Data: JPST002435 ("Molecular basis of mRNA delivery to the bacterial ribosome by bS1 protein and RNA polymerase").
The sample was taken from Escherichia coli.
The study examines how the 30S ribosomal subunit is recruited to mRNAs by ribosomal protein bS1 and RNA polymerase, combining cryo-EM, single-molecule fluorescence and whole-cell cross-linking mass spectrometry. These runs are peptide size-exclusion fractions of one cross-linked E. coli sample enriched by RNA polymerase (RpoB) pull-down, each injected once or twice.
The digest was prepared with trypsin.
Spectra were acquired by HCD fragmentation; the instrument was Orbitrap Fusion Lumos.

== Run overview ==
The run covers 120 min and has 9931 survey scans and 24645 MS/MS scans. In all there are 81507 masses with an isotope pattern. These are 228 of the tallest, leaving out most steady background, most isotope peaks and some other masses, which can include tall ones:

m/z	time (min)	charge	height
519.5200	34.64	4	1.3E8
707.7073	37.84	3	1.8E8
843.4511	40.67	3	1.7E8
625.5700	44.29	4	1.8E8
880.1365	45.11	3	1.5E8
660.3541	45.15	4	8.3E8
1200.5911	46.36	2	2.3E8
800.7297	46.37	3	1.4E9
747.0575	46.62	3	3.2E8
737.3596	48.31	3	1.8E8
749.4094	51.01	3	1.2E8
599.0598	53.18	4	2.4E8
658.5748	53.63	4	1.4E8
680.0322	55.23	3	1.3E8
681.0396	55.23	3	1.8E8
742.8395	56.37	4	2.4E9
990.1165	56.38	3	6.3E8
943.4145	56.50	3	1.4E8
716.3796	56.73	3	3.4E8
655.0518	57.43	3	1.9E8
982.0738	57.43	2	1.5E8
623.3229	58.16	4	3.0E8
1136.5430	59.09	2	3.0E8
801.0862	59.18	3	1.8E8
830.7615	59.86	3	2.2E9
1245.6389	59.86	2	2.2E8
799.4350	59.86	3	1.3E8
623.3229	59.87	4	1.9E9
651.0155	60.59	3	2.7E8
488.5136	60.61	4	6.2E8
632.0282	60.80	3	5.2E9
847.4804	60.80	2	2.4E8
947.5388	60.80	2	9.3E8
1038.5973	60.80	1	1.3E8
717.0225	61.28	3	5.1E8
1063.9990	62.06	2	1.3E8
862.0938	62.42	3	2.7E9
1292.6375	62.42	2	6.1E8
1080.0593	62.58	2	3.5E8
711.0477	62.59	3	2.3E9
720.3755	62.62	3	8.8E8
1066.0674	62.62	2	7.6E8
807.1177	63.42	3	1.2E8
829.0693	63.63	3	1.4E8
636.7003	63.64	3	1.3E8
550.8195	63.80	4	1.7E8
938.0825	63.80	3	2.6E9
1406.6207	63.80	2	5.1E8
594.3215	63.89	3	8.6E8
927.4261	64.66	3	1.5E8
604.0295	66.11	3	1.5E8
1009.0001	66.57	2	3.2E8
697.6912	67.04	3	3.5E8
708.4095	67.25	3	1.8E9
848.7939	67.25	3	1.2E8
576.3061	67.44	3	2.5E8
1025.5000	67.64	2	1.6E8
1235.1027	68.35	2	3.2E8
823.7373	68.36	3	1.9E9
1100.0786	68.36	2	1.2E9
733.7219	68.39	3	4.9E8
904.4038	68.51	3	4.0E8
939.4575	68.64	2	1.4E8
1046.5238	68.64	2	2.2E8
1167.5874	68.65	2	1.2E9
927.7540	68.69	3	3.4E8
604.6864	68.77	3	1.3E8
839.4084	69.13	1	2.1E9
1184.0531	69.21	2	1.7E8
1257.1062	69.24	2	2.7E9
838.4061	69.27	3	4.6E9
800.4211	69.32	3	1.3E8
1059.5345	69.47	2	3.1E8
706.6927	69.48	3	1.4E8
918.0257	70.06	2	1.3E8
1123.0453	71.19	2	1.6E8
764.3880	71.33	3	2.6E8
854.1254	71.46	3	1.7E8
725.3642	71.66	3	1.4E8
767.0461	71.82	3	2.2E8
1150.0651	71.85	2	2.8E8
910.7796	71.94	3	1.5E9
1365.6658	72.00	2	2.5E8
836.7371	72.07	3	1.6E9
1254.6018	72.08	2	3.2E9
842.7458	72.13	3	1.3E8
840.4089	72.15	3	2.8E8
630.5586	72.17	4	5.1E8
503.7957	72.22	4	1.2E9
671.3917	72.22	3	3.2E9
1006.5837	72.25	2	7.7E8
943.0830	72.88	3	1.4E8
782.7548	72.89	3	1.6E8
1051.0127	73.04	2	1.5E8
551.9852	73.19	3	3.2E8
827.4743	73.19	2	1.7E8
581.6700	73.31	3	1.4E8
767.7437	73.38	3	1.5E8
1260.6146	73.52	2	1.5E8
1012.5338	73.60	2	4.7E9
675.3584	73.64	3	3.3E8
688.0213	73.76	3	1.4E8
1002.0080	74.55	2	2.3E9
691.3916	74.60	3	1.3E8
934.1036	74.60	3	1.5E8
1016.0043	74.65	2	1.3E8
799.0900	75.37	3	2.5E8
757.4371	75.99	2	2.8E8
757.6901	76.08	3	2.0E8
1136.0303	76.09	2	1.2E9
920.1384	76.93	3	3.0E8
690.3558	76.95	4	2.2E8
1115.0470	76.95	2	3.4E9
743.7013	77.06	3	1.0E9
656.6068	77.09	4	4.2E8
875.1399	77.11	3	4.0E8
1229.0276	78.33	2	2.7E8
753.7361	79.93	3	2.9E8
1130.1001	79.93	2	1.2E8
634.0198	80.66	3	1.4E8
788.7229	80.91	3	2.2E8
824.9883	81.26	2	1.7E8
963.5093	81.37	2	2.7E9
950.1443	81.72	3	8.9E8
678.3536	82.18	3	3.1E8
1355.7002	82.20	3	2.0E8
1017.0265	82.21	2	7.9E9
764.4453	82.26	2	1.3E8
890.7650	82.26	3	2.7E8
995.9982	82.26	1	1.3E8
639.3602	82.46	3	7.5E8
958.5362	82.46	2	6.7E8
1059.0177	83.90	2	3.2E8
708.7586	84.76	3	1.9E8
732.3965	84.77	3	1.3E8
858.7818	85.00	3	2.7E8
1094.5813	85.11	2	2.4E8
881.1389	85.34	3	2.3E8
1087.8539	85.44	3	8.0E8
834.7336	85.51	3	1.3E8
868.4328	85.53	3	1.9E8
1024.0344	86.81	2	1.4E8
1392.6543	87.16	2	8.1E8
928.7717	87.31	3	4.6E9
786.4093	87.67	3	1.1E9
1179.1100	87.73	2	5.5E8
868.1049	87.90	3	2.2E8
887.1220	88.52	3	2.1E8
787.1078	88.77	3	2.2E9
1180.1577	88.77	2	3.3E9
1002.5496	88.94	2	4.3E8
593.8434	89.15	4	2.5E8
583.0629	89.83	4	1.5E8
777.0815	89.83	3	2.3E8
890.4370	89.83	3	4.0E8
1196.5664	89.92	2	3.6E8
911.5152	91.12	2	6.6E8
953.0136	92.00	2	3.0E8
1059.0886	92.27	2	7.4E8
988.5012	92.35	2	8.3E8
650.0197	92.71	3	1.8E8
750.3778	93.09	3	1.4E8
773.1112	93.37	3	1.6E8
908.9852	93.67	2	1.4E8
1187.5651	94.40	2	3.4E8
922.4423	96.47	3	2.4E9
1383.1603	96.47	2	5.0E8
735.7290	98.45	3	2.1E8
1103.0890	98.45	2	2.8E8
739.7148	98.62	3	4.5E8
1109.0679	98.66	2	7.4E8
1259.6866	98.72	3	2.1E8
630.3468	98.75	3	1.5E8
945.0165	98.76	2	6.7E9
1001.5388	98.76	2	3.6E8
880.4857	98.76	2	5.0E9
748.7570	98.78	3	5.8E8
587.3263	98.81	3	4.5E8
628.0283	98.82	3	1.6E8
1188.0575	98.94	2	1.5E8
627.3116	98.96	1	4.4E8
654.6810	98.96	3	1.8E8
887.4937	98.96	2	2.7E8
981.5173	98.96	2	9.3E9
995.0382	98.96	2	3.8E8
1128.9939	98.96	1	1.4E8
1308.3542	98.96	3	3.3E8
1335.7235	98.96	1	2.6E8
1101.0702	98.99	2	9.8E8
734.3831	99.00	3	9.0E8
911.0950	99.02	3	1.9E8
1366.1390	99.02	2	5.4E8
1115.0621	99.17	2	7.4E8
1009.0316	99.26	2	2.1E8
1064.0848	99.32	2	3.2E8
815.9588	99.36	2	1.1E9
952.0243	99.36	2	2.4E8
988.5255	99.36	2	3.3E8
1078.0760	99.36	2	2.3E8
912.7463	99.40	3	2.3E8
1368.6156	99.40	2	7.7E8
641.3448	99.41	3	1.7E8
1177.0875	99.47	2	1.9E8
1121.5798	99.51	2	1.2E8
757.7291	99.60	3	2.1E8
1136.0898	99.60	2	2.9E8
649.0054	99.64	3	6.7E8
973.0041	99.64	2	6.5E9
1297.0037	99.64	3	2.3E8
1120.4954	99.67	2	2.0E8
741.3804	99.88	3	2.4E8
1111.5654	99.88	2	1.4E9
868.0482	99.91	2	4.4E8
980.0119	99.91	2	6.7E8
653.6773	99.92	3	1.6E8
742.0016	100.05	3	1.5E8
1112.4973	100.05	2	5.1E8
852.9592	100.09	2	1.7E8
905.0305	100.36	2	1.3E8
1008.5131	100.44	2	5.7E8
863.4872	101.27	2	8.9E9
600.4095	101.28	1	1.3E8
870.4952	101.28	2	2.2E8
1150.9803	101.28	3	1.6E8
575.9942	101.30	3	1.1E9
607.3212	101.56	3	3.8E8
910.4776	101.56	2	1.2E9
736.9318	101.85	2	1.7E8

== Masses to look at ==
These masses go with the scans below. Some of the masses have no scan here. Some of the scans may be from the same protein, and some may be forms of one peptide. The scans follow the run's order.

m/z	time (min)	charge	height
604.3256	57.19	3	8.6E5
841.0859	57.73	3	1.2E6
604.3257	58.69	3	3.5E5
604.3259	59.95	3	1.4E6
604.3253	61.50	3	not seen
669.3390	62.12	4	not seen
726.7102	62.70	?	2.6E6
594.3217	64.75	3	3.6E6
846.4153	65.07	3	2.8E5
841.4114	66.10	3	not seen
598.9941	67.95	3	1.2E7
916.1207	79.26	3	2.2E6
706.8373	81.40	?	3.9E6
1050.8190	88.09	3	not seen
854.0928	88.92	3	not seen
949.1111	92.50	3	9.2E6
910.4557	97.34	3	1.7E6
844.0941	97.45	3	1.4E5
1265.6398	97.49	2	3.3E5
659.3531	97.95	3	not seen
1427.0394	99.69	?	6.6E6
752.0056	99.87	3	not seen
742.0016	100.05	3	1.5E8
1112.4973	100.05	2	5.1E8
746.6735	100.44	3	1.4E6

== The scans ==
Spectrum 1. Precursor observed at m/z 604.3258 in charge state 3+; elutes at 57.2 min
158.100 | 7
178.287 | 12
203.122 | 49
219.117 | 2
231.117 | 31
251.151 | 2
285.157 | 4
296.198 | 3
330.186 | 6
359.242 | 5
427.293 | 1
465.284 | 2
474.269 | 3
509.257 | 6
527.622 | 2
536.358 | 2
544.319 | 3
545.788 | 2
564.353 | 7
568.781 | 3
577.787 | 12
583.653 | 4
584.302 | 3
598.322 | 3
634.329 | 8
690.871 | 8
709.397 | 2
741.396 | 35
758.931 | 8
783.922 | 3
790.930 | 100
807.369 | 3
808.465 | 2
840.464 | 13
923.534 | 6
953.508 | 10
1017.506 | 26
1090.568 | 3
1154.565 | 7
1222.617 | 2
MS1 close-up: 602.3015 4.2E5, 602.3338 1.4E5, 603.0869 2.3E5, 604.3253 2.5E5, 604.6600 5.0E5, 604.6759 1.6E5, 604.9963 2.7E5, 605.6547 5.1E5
Call: MVVTLIHPIAM(ox)DDGLR(me)
Match probability: 0.70
Lower-ranked matches: MVVTLIHPIAM(ox)DD(me)GLR 0.15; anything else 0.15
Same sequence; the site is what is uncertain.
From: Elongation factor Tu (tufA, P0A6N3)
Peak labels for the first candidate: y(3) (359.242); y(4) (474.269); y(7) (807.369); y(9) (1017.506); y(9)++ (509.257); y(10) (1154.565); y(10)++ (577.787); y(11)++ (634.329); y(12)++ (690.871); y(13)++ (741.396); y(14)++ (790.930); y(14)+++ (527.622); y(15)++ (840.464); b(2) (231.117); b(3) (330.186); b(5) (544.319); y(9)-CH4SO (953.508); y(10)-CH4SO (1090.568); y(10)-CH4SO++ (545.788); y(10)-H2O++ (568.781); y(13)-CH4SO++ (709.397); y(14)-CH4SO++ (758.931); y(15)-CH4SO++ (808.465); a(2) (203.122); prec-H2O+++ (598.322); IH internal (251.151); VTLI internal (427.293); TLIH internal (465.284)

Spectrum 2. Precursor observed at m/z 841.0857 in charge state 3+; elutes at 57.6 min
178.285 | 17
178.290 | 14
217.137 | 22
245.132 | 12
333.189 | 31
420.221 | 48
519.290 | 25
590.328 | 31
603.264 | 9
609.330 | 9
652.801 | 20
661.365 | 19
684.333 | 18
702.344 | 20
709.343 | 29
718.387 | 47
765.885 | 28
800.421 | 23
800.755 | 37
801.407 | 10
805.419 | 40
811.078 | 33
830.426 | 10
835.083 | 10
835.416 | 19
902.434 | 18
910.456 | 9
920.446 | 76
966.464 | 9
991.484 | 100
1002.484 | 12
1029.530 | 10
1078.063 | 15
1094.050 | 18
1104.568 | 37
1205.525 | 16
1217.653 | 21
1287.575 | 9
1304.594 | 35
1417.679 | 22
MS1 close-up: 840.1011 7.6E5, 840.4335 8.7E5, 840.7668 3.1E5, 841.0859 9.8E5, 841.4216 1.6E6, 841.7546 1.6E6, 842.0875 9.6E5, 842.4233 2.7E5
Call: NGGTATTVSMGNGGVLLADSGAAVSGTR
Match probability: 0.99
From: Antigen 43 (flu, P39180)
Peak labels: y(3) (333.189); y(4) (420.221); y(5) (519.290); y(6) (590.328); y(7) (661.365); y(8) (718.387); y(9) (805.419); y(10) (920.446); y(11) (991.484); y(12) (1104.568); y(13) (1217.653); y(13)++ (609.330); y(20)++ (910.456); b(8) (702.344); b(14) (1205.525); b(15) (1304.594); b(16) (1417.679); y(10)-H2O (902.434); b(8)-H2O (684.333); b(15)-NH3 (1287.575); prec-H2O+++ (835.083); prec-NH3+++ (835.416)

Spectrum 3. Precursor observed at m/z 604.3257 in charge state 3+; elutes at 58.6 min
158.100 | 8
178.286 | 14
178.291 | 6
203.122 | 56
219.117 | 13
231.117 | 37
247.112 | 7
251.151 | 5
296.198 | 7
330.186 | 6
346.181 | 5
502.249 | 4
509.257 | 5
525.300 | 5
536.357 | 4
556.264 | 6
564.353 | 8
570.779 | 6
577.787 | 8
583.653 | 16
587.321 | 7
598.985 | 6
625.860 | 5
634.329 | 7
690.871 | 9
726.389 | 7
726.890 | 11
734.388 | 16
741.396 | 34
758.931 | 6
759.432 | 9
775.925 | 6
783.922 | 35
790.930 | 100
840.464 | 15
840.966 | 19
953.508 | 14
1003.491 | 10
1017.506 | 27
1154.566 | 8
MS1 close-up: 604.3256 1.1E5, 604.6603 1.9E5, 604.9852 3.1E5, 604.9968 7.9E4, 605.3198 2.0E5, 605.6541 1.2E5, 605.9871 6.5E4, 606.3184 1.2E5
Call: none found

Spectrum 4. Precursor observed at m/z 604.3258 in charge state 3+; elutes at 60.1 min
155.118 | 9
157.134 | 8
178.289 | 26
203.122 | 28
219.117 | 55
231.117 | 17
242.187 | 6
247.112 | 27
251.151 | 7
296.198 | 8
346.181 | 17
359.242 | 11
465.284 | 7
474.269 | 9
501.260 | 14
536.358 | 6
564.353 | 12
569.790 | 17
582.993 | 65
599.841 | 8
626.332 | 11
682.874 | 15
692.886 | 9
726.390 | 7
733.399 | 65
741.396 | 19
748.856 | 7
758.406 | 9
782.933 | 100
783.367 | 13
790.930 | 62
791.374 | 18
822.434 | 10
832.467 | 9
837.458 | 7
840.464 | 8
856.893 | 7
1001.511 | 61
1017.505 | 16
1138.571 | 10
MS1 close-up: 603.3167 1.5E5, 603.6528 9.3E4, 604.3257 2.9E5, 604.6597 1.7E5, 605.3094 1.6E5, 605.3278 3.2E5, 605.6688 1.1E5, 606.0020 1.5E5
Call: M(ox)VVTLIHPIAMDDGLR(me)
Match probability: 0.65
Lower-ranked matches: M(ox)VVTLIHPIAMDD(me)GLR 0.25; anything else 0.10
Same sequence; the site is what is uncertain.
From: Elongation factor Tu (tufA, P0A6N3)
Peak labels for the first candidate: y(3) (359.242); y(4) (474.269); y(7) (791.374); y(9) (1001.511); y(9)++ (501.260); y(10) (1138.571); y(10)++ (569.790); y(11)++ (626.332); y(12)++ (682.874); y(13)++ (733.399); y(14)++ (782.933); y(15)++ (832.467); b(2) (247.112); b(3) (346.181); a(2) (219.117); prec-CH4SO+++ (582.993); IH internal (251.151); TLIH internal (465.284)

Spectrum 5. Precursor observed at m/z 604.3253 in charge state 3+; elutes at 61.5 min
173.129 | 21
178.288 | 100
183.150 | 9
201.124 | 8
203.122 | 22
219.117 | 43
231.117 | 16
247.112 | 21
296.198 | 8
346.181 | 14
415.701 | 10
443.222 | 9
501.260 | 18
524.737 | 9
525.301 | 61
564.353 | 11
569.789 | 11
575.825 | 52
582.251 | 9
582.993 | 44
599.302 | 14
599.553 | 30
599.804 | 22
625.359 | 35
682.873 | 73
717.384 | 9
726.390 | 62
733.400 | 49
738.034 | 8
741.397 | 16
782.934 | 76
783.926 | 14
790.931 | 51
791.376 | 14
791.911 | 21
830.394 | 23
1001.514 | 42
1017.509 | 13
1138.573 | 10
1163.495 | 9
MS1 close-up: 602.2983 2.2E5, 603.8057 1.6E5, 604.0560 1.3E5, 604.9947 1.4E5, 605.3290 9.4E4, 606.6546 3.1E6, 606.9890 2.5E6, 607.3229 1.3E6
Call: no confident match

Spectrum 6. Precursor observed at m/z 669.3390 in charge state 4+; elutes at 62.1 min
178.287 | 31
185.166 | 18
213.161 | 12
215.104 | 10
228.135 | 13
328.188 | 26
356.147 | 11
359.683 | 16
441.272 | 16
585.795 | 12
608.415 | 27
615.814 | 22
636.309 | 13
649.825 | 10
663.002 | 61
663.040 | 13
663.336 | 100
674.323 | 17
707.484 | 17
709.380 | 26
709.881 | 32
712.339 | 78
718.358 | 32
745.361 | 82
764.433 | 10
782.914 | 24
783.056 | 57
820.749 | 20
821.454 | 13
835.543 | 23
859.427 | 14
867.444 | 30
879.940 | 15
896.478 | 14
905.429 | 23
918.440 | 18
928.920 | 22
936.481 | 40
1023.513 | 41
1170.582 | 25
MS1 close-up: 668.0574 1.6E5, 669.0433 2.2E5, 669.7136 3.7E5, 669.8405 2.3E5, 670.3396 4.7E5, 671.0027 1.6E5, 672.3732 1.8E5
Call: VDILVNNAGGGGPKPFDMPMADFRR
Match probability: 0.90
From: 7alpha-hydroxysteroid dehydrogenase (hdhA, P0AET9)
Peak labels: y(17)++ (918.440); y(18)+++ (636.309); y(19)+++ (674.323); y(20)+++ (712.339); y(21)+++ (745.361); y(22)+++ (783.056); y(23)+++ (820.749); y(23)++++ (615.814); b(2) (215.104); b(3) (328.188); b(4) (441.272); b(8)-H2O (821.454); b(10)-NH3 (936.481)

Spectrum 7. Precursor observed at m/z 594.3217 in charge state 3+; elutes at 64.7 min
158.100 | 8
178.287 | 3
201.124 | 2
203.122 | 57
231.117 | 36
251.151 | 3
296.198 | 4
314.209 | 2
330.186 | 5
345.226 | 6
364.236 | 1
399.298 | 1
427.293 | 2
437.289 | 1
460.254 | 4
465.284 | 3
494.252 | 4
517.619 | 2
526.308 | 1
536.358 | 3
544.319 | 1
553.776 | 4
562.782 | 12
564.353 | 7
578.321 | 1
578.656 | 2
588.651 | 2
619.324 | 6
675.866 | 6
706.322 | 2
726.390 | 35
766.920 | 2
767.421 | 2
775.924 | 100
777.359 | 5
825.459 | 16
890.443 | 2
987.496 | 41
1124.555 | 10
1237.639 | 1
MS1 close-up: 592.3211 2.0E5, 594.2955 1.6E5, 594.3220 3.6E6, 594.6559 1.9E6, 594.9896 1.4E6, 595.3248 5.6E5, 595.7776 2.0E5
Call: MVVTLIHPIAMDDGLR
Match probability: 0.99
From: Elongation factor Tu (tufA, P0A6N3)
Peak labels: y(3) (345.226); y(4) (460.254); y(6) (706.322); y(7) (777.359); y(8) (890.443); y(9) (987.496); y(9)++ (494.252); y(10) (1124.555); y(10)++ (562.782); y(11) (1237.639); y(11)++ (619.324); y(12)++ (675.866); y(13)++ (726.390); y(14)++ (775.924); y(14)+++ (517.619); y(15)++ (825.459); b(2) (231.117); b(3) (330.186); b(5) (544.319); y(10)-H2O++ (553.776); y(14)-H2O++ (766.920); b(5)-H2O (526.308); a(2) (203.122); prec-NH3+++ (588.651); VT internal (201.124); IH internal (251.151); VTL-H2O internal (296.198); VTL internal (314.209); LIH internal (364.236); VTLI internal (427.293); TLIH internal (465.284); y(14)-H2O++ iso1 (767.421)

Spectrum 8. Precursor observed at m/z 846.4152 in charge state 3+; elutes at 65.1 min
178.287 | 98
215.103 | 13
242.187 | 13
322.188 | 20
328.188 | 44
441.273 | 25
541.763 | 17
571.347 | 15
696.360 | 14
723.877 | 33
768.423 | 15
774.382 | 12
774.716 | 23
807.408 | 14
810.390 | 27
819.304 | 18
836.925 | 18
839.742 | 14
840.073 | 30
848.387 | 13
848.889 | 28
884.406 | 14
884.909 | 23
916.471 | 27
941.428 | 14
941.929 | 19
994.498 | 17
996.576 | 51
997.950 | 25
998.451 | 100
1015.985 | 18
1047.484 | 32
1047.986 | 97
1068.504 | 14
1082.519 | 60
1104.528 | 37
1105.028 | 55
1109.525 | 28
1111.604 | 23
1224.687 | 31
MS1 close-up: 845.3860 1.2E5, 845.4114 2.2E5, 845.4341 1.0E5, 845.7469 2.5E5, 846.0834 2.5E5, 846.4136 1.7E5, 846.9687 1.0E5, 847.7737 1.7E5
Call: VDILVNNAGGGGPKPFDM(ox)PMADFR with an M+3 precursor
Match probability: 0.65
Lower-ranked matches: VDILVNNAGGGGPKPFDMPM(ox)ADFR with an M+3 precursor 0.20; anything else 0.15
Same sequence; the site is what is uncertain.
From: 7alpha-hydroxysteroid dehydrogenase (hdhA, P0AET9)
Peak labels for the first candidate: y(2) (322.188); y(16)++ (848.387); y(19)++ (997.950); y(20)++ (1047.484); b(2) (215.103); b(3) (328.188); b(4) (441.273); b(7) (768.423); prec-NH3+++ (839.742); prec-NH3+++ iso1 (840.073); y(16)++ iso1 (848.889); y(19)++ iso1 (998.451); y(20)++ iso1 (1047.986)

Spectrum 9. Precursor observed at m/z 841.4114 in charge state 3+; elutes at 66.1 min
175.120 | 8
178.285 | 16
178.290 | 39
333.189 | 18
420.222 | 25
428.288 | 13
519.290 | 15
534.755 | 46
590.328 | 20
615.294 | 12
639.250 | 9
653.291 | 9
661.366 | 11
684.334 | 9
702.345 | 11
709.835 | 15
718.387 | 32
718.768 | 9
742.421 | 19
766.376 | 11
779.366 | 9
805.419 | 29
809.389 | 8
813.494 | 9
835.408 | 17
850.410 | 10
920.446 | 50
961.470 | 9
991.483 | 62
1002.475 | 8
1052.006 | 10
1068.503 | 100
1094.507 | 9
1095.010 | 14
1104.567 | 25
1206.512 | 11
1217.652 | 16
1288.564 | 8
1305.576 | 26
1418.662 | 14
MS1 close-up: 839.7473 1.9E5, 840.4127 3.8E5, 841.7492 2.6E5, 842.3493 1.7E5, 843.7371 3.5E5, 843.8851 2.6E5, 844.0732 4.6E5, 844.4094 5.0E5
Compared with scan 2, the neutral mass is about 0.98 Da heavier. Recurring here: scan 2's y(6), y(7), y(8), y(9), y(10), y(11), y(12) and y(13). Moved by the same mass: scan 2's b(14) to 1206.512, b(15) to 1305.576, b(16) to 1418.662.
Call: NGGTATTVSMGN(deam)GGVLLADSGAAVSGTR
Match probability: 0.90
From: Antigen 43 (flu, P39180)
Peak labels: y(1) (175.120); y(3) (333.189); y(4) (420.222); y(5) (519.290); y(6) (590.328); y(7) (661.366); y(8) (718.387); y(9) (805.419); y(10) (920.446); y(11) (991.483); y(12) (1104.567); y(13) (1217.652); b(8) (702.345); b(14) (1206.512); b(15) (1305.576); b(16) (1418.662); b(8)-H2O (684.334); prec-H2O+++ (835.408)

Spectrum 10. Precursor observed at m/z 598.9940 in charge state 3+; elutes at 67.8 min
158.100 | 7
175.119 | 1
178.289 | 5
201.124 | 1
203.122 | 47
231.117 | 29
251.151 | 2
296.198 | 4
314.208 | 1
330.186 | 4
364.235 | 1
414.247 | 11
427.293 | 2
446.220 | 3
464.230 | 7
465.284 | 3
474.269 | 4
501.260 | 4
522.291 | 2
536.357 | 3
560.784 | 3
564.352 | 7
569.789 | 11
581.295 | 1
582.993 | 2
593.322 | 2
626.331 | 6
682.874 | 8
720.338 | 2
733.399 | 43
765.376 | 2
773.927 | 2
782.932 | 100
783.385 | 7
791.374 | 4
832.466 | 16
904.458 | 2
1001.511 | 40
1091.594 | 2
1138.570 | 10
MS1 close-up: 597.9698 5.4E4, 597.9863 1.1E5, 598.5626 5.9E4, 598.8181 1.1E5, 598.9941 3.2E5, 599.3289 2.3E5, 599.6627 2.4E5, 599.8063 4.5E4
Call: unidentified

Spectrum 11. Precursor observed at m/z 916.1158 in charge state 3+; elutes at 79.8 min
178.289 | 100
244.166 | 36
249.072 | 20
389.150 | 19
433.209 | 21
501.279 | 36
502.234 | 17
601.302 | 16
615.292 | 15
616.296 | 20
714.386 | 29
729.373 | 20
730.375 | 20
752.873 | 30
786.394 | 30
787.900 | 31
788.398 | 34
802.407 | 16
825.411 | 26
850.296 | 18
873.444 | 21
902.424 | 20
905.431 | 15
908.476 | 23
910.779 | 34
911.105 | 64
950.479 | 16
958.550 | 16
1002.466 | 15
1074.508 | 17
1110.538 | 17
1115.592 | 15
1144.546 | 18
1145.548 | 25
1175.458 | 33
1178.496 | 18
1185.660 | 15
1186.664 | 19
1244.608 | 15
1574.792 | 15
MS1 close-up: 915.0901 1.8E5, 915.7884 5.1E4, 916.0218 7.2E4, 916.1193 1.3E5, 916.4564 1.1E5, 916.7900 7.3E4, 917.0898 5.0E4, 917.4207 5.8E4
Call: N(deam)M(ox)ITGAAQMDGAILVVAATDGPMPQTR
Match probability: 0.35
Lower-ranked matches: NMITGAAQ(deam)M(ox)DGAILVVAATDGPMPQTR 0.10; NM(ox)ITGAAQ(deam)MDGAILVVAATDGPMPQTR 0.10; anything else 0.45
Same sequence; the site is what is uncertain.
From: Elongation factor Tu (tufA, P0A6N3), if the peptide is right
Peak labels for the first candidate: y(4) (501.279); y(6) (729.373); y(7) (786.394); y(9) (1002.466); y(11) (1144.546); y(5)-NH3 (615.292); y(11) iso1 (1145.548)

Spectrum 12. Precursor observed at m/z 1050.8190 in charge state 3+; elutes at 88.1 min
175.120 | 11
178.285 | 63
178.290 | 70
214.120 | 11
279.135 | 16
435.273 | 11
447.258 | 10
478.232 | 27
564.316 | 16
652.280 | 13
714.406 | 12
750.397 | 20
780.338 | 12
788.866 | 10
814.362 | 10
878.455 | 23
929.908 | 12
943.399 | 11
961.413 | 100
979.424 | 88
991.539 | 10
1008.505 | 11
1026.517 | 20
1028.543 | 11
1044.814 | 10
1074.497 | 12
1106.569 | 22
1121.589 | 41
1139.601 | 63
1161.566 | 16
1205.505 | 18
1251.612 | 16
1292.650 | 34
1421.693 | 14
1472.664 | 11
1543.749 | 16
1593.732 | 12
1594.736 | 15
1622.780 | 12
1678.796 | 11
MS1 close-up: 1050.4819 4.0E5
Call: EMSDEELKENPAVEQEWDIQWEIFR
Match probability: 0.90
From: Uncharacterized protein YjaG (yjaG, P32680)
Peak labels: y(1) (175.120); y(3) (435.273); y(4) (564.316); y(5) (750.397); y(6) (878.455); y(7) (991.539); y(8) (1106.569); y(9) (1292.650); y(10) (1421.693); y(12) (1678.796); b(10) (1205.505); b(13) (1472.664); b(16)++ (929.908); prec-H2O+++ (1044.814)

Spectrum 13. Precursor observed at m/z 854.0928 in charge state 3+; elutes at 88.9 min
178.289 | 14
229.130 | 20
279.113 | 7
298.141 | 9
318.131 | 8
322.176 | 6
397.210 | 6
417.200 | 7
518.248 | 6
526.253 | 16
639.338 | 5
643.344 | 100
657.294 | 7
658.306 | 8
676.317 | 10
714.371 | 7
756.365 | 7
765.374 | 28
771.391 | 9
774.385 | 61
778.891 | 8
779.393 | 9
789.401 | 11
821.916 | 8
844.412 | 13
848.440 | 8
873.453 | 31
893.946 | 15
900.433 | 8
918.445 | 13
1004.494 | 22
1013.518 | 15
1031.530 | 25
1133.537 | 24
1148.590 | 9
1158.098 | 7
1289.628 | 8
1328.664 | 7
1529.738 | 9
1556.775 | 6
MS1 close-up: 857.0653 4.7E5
Call: TTDVTGTIELPE(me)GVEMVMPGDNIK
Match probability: 0.90
From: Elongation factor Tu (tufA, P0A6N3)
Peak labels: y(6) (643.344); y(6)++ (322.176); y(7) (774.385); y(8) (873.453); y(9) (1004.494); y(10) (1133.537); y(12) (1289.628); y(14) (1529.738); y(14)++ (765.374); y(15)++ (821.916); b(3) (318.131); b(4) (417.200); b(5) (518.248); b(7) (676.317); b(8) (789.401); b(9) (918.445); b(10) (1031.530); b(13) (1328.664); b(15) (1556.775); b(7)-H2O (658.306); b(8)-H2O (771.391); b(9)-H2O (900.433); b(10)-H2O (1013.518); PE(me)G internal (298.141); PE(me)GV internal (397.210); PE(me)GVE internal (526.253); PE(me)GVEM internal (657.294)

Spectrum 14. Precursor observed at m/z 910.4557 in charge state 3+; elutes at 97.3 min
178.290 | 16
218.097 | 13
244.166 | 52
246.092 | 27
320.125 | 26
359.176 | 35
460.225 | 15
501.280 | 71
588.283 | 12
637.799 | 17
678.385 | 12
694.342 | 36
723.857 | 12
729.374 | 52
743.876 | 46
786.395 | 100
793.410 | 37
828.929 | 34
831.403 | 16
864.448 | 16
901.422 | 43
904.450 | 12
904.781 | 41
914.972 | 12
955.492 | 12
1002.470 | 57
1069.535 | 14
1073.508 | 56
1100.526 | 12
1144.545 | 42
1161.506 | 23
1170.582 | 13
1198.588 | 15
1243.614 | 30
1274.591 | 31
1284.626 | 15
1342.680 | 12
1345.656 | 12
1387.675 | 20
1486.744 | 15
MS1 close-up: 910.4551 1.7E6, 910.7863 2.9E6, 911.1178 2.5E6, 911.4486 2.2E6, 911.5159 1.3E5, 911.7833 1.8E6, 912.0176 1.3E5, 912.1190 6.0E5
Call: NMITGAAQMDGAILVVAATDGPMPQTR
Match probability: 0.99
From: Elongation factor Tu (tufA, P0A6N3)
Peak labels: y(4) (501.280); y(6) (729.374); y(7) (786.395); y(8) (901.422); y(9) (1002.470); y(10) (1073.508); y(11) (1144.545); y(12) (1243.614); y(13) (1342.680); b(2) (246.092); b(3) (359.176); b(4) (460.225); b(6) (588.283); b(12) (1161.506); b(13) (1274.591); b(14) (1387.675); b(15) (1486.744); a(2) (218.097); prec-H2O+++ (904.450); prec-NH3+++ (904.781)

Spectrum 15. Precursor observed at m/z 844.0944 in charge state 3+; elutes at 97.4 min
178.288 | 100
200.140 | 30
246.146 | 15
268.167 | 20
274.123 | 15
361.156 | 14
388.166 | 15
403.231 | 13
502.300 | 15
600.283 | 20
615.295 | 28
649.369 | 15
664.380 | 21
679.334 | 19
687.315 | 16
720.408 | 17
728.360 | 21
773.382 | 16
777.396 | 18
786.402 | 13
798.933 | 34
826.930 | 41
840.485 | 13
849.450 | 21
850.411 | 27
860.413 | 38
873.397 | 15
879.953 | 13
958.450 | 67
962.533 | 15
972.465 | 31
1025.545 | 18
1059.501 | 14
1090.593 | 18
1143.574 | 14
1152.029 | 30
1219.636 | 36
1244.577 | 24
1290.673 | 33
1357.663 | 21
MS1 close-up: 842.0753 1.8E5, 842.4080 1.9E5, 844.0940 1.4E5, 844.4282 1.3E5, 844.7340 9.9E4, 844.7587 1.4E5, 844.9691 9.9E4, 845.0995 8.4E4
Call: LC(cam)SPAASWVSGQILTVSGGGVQELN
Match probability: 0.99
From: 7alpha-hydroxysteroid dehydrogenase (hdhA, P0AET9)
Peak labels: y(2) (246.146); y(8) (773.382); y(9) (860.413); b(2) (274.123); b(3) (361.156); b(6) (600.283); b(7) (687.315); b(8) (873.397); b(9) (972.465); b(10) (1059.501); b(12) (1244.577); b(13) (1357.663)

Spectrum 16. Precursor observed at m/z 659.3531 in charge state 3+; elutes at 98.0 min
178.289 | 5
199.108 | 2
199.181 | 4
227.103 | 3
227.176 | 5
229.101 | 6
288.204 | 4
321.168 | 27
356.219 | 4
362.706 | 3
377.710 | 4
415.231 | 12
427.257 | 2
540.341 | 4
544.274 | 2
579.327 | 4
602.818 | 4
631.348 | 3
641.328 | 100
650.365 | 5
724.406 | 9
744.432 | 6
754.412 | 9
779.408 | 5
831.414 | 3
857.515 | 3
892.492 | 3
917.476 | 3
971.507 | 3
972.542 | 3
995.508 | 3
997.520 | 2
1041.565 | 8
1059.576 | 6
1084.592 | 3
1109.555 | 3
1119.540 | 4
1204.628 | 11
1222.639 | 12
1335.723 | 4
Call: ILELAGFLDSYIPEPE(me)R
Match probability: 0.85
Lower-ranked matches: anything else 0.15
From: Elongation factor Tu (tufA, P0A6N3)
Peak labels: y(3) (415.231); y(4) (544.274); y(5) (641.328); y(5)++ (321.168); y(6) (754.412); y(6)++ (377.710); y(7) (917.476); y(9) (1119.540); b(2) (227.176); b(3) (356.219); b(5) (540.341); b(7) (744.432); b(8) (857.515); b(9) (972.542); b(10) (1059.576); b(11) (1222.639); b(12) (1335.723); b(10)-H2O (1041.565); b(11)-H2O (1204.628); a(2) (199.181); PE-CO internal (199.108); PE internal (227.103); LELA internal (427.257)

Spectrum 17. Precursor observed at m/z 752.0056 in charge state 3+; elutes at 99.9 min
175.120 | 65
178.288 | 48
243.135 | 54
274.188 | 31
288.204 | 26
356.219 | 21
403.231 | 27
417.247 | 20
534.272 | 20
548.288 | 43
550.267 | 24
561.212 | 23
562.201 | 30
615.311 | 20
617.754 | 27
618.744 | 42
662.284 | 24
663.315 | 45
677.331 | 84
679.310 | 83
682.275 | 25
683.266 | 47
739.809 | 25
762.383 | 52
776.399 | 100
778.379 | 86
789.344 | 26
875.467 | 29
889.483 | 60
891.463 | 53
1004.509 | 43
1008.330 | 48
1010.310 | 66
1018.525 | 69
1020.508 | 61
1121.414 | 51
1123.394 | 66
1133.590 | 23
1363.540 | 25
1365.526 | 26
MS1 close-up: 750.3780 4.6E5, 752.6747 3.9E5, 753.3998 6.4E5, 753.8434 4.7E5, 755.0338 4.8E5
Call: C(cam)DMVDDEE(me)LLELVEM(ox)EVR
Match probability: 0.25
Lower-ranked matches: C(cam)DMVDDE(me)ELLELVEM(ox)EVR 0.25; C(cam)DMVD(me)DEELLELVEM(ox)EVR 0.10; C(cam)DMVDD(me)EELLELVEM(ox)EVR 0.10; anything else 0.30
Same sequence; the site is what is uncertain.
From: Elongation factor Tu (tufA, P0A6N3), if the peptide is right
Peak labels for the first candidate: y(1) (175.120); y(2) (274.188); y(3) (403.231); y(4) (550.267); y(5) (679.310); y(6) (778.379); y(7) (891.463); y(8) (1020.508); y(9) (1133.590); b(8) (1008.330); b(9) (1121.414); b(11) (1363.540); y(5)-CH4SO (615.311); y(5)-NH3 (662.284); LLE internal (356.219)

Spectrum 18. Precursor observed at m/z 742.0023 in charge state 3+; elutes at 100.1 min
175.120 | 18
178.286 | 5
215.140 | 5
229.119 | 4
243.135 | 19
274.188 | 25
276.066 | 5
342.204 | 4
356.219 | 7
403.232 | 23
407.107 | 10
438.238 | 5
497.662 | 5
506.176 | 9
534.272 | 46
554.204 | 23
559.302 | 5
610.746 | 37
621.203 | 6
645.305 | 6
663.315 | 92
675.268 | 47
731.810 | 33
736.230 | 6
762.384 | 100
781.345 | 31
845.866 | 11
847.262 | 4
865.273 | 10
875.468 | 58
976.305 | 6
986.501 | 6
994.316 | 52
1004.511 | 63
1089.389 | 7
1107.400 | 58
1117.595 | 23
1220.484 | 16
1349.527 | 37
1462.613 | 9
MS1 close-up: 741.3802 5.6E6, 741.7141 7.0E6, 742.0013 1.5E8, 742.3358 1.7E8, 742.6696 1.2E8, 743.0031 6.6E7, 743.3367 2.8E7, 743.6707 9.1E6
Call: C(cam)DMVDDEELLELVEMEVR
Match probability: 0.99
From: Elongation factor Tu (tufA, P0A6N3)
Peak labels: y(1) (175.120); y(2) (274.188); y(3) (403.232); y(4) (534.272); y(5) (663.315); y(6) (762.384); y(7) (875.468); y(7)++ (438.238); y(8) (1004.511); y(9) (1117.595); y(9)++ (559.302); b(2) (276.066); b(3) (407.107); b(4) (506.176); b(5) (621.203); b(6) (736.230); b(7) (865.273); b(8) (994.316); b(9) (1107.400); b(10) (1220.484); b(11) (1349.527); b(12) (1462.613); y(5)-H2O (645.305); y(8)-H2O (986.501); b(7)-H2O (847.262); b(8)-H2O (976.305); b(9)-H2O (1089.389); EL-CO internal (215.140); VE internal (229.119); EL internal (243.135); ELV internal (342.204); ELL internal (356.219)

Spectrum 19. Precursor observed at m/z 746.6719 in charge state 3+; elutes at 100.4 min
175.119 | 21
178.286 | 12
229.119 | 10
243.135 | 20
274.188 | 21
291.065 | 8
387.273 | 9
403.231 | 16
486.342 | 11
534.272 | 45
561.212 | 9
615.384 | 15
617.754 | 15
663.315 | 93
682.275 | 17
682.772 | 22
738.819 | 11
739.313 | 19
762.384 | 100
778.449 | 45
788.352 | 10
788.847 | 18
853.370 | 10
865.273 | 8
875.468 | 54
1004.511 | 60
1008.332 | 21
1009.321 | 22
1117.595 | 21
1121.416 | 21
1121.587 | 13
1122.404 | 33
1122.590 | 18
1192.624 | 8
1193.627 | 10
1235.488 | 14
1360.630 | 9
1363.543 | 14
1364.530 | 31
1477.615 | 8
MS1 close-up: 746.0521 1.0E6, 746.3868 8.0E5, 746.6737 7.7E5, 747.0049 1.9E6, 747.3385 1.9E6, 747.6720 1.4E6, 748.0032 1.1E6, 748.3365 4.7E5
Against scan 18, the neutral mass is about 14.01 Da heavier. Recurring here: scan 18's y(2), y(3), y(4), y(5), y(6), y(7), y(8) and y(9). Moved by the same mass: scan 18's b(8) to 1008.332, b(9) to 1121.416, b(11) to 1363.543.
Call: C(cam)DMVDDEE(me)LLELVEMEVR
Match probability: 0.80
Lower-ranked matches: anything else 0.20
From: Elongation factor Tu (tufA, P0A6N3), if the peptide is right
Peak labels: y(1) (175.119); y(2) (274.188); y(3) (403.231); y(4) (534.272); y(5) (663.315); y(6) (762.384); y(7) (875.468); y(8) (1004.511); y(9) (1117.595); b(7) (865.273); b(8) (1008.332); b(9) (1121.416); b(11) (1363.543); VE internal (229.119); LE internal (243.135)

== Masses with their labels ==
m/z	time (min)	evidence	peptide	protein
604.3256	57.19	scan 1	MVVTLIHPIAM(ox)DDGLR(me) (site uncertain)	tufA
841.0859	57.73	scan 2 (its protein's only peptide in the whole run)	NGGTATTVSMGNGGVLLADSGAAVSGTR	flu (rests on one peptide)
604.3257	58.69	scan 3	not assigned	-
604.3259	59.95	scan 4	M(ox)VVTLIHPIAMDDGLR(me) (site uncertain)	tufA
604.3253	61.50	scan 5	not assigned	-
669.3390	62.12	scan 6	VDILVNNAGGGGPKPFDMPMADFRR	hdhA
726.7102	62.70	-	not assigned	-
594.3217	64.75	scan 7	MVVTLIHPIAMDDGLR	tufA
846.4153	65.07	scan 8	VDILVNNAGGGGPKPFDM(ox)PMADFR with an M+3 precursor (site uncertain)	hdhA
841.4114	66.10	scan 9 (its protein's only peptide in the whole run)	NGGTATTVSMGN(deam)GGVLLADSGAAVSGTR	flu (rests on one peptide)
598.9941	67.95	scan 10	not assigned	-
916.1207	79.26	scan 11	N(deam)M(ox)ITGAAQMDGAILVVAATDGPMPQTR (only a guess)	tufA, if the peptide is right
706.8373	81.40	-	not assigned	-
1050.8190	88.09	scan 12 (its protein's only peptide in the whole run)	EMSDEELKENPAVEQEWDIQWEIFR	yjaG (rests on one peptide)
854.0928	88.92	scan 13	TTDVTGTIELPE(me)GVEMVMPGDNIK	tufA
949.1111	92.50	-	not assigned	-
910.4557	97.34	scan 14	NMITGAAQMDGAILVVAATDGPMPQTR	tufA
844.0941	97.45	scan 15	LC(cam)SPAASWVSGQILTVSGGGVQELN	hdhA
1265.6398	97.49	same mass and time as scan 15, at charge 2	LC(cam)SPAASWVSGQILTVSGGGVQELN	hdhA
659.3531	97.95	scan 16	ILELAGFLDSYIPEPE(me)R	tufA
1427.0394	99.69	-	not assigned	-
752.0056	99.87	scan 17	C(cam)DMVDDEE(me)LLELVEM(ox)EVR (only a guess)	tufA, if the peptide is right
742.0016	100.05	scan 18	C(cam)DMVDDEELLELVEMEVR	tufA
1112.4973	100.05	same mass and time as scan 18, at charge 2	C(cam)DMVDDEELLELVEMEVR	tufA
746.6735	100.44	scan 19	C(cam)DMVDDEE(me)LLELVEMEVR (uncertain)	tufA, if the peptide is right

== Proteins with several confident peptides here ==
- Scans 1, 4, 7, 13, 14, 16 and 18: 5 peptides of Elongation factor Tu (tufA, P0A6N3). These scans cover residues 91-117, 138-155, 189-205 and 335-374 of its 394 residues. Scans 11, 17 and 19 may belong here too.
- Scans 6, 8 and 15: 3 peptides of 7alpha-hydroxysteroid dehydrogenase (hdhA, P0AET9). These scans cover residues 89-113 and 231-255 of its 255 residues.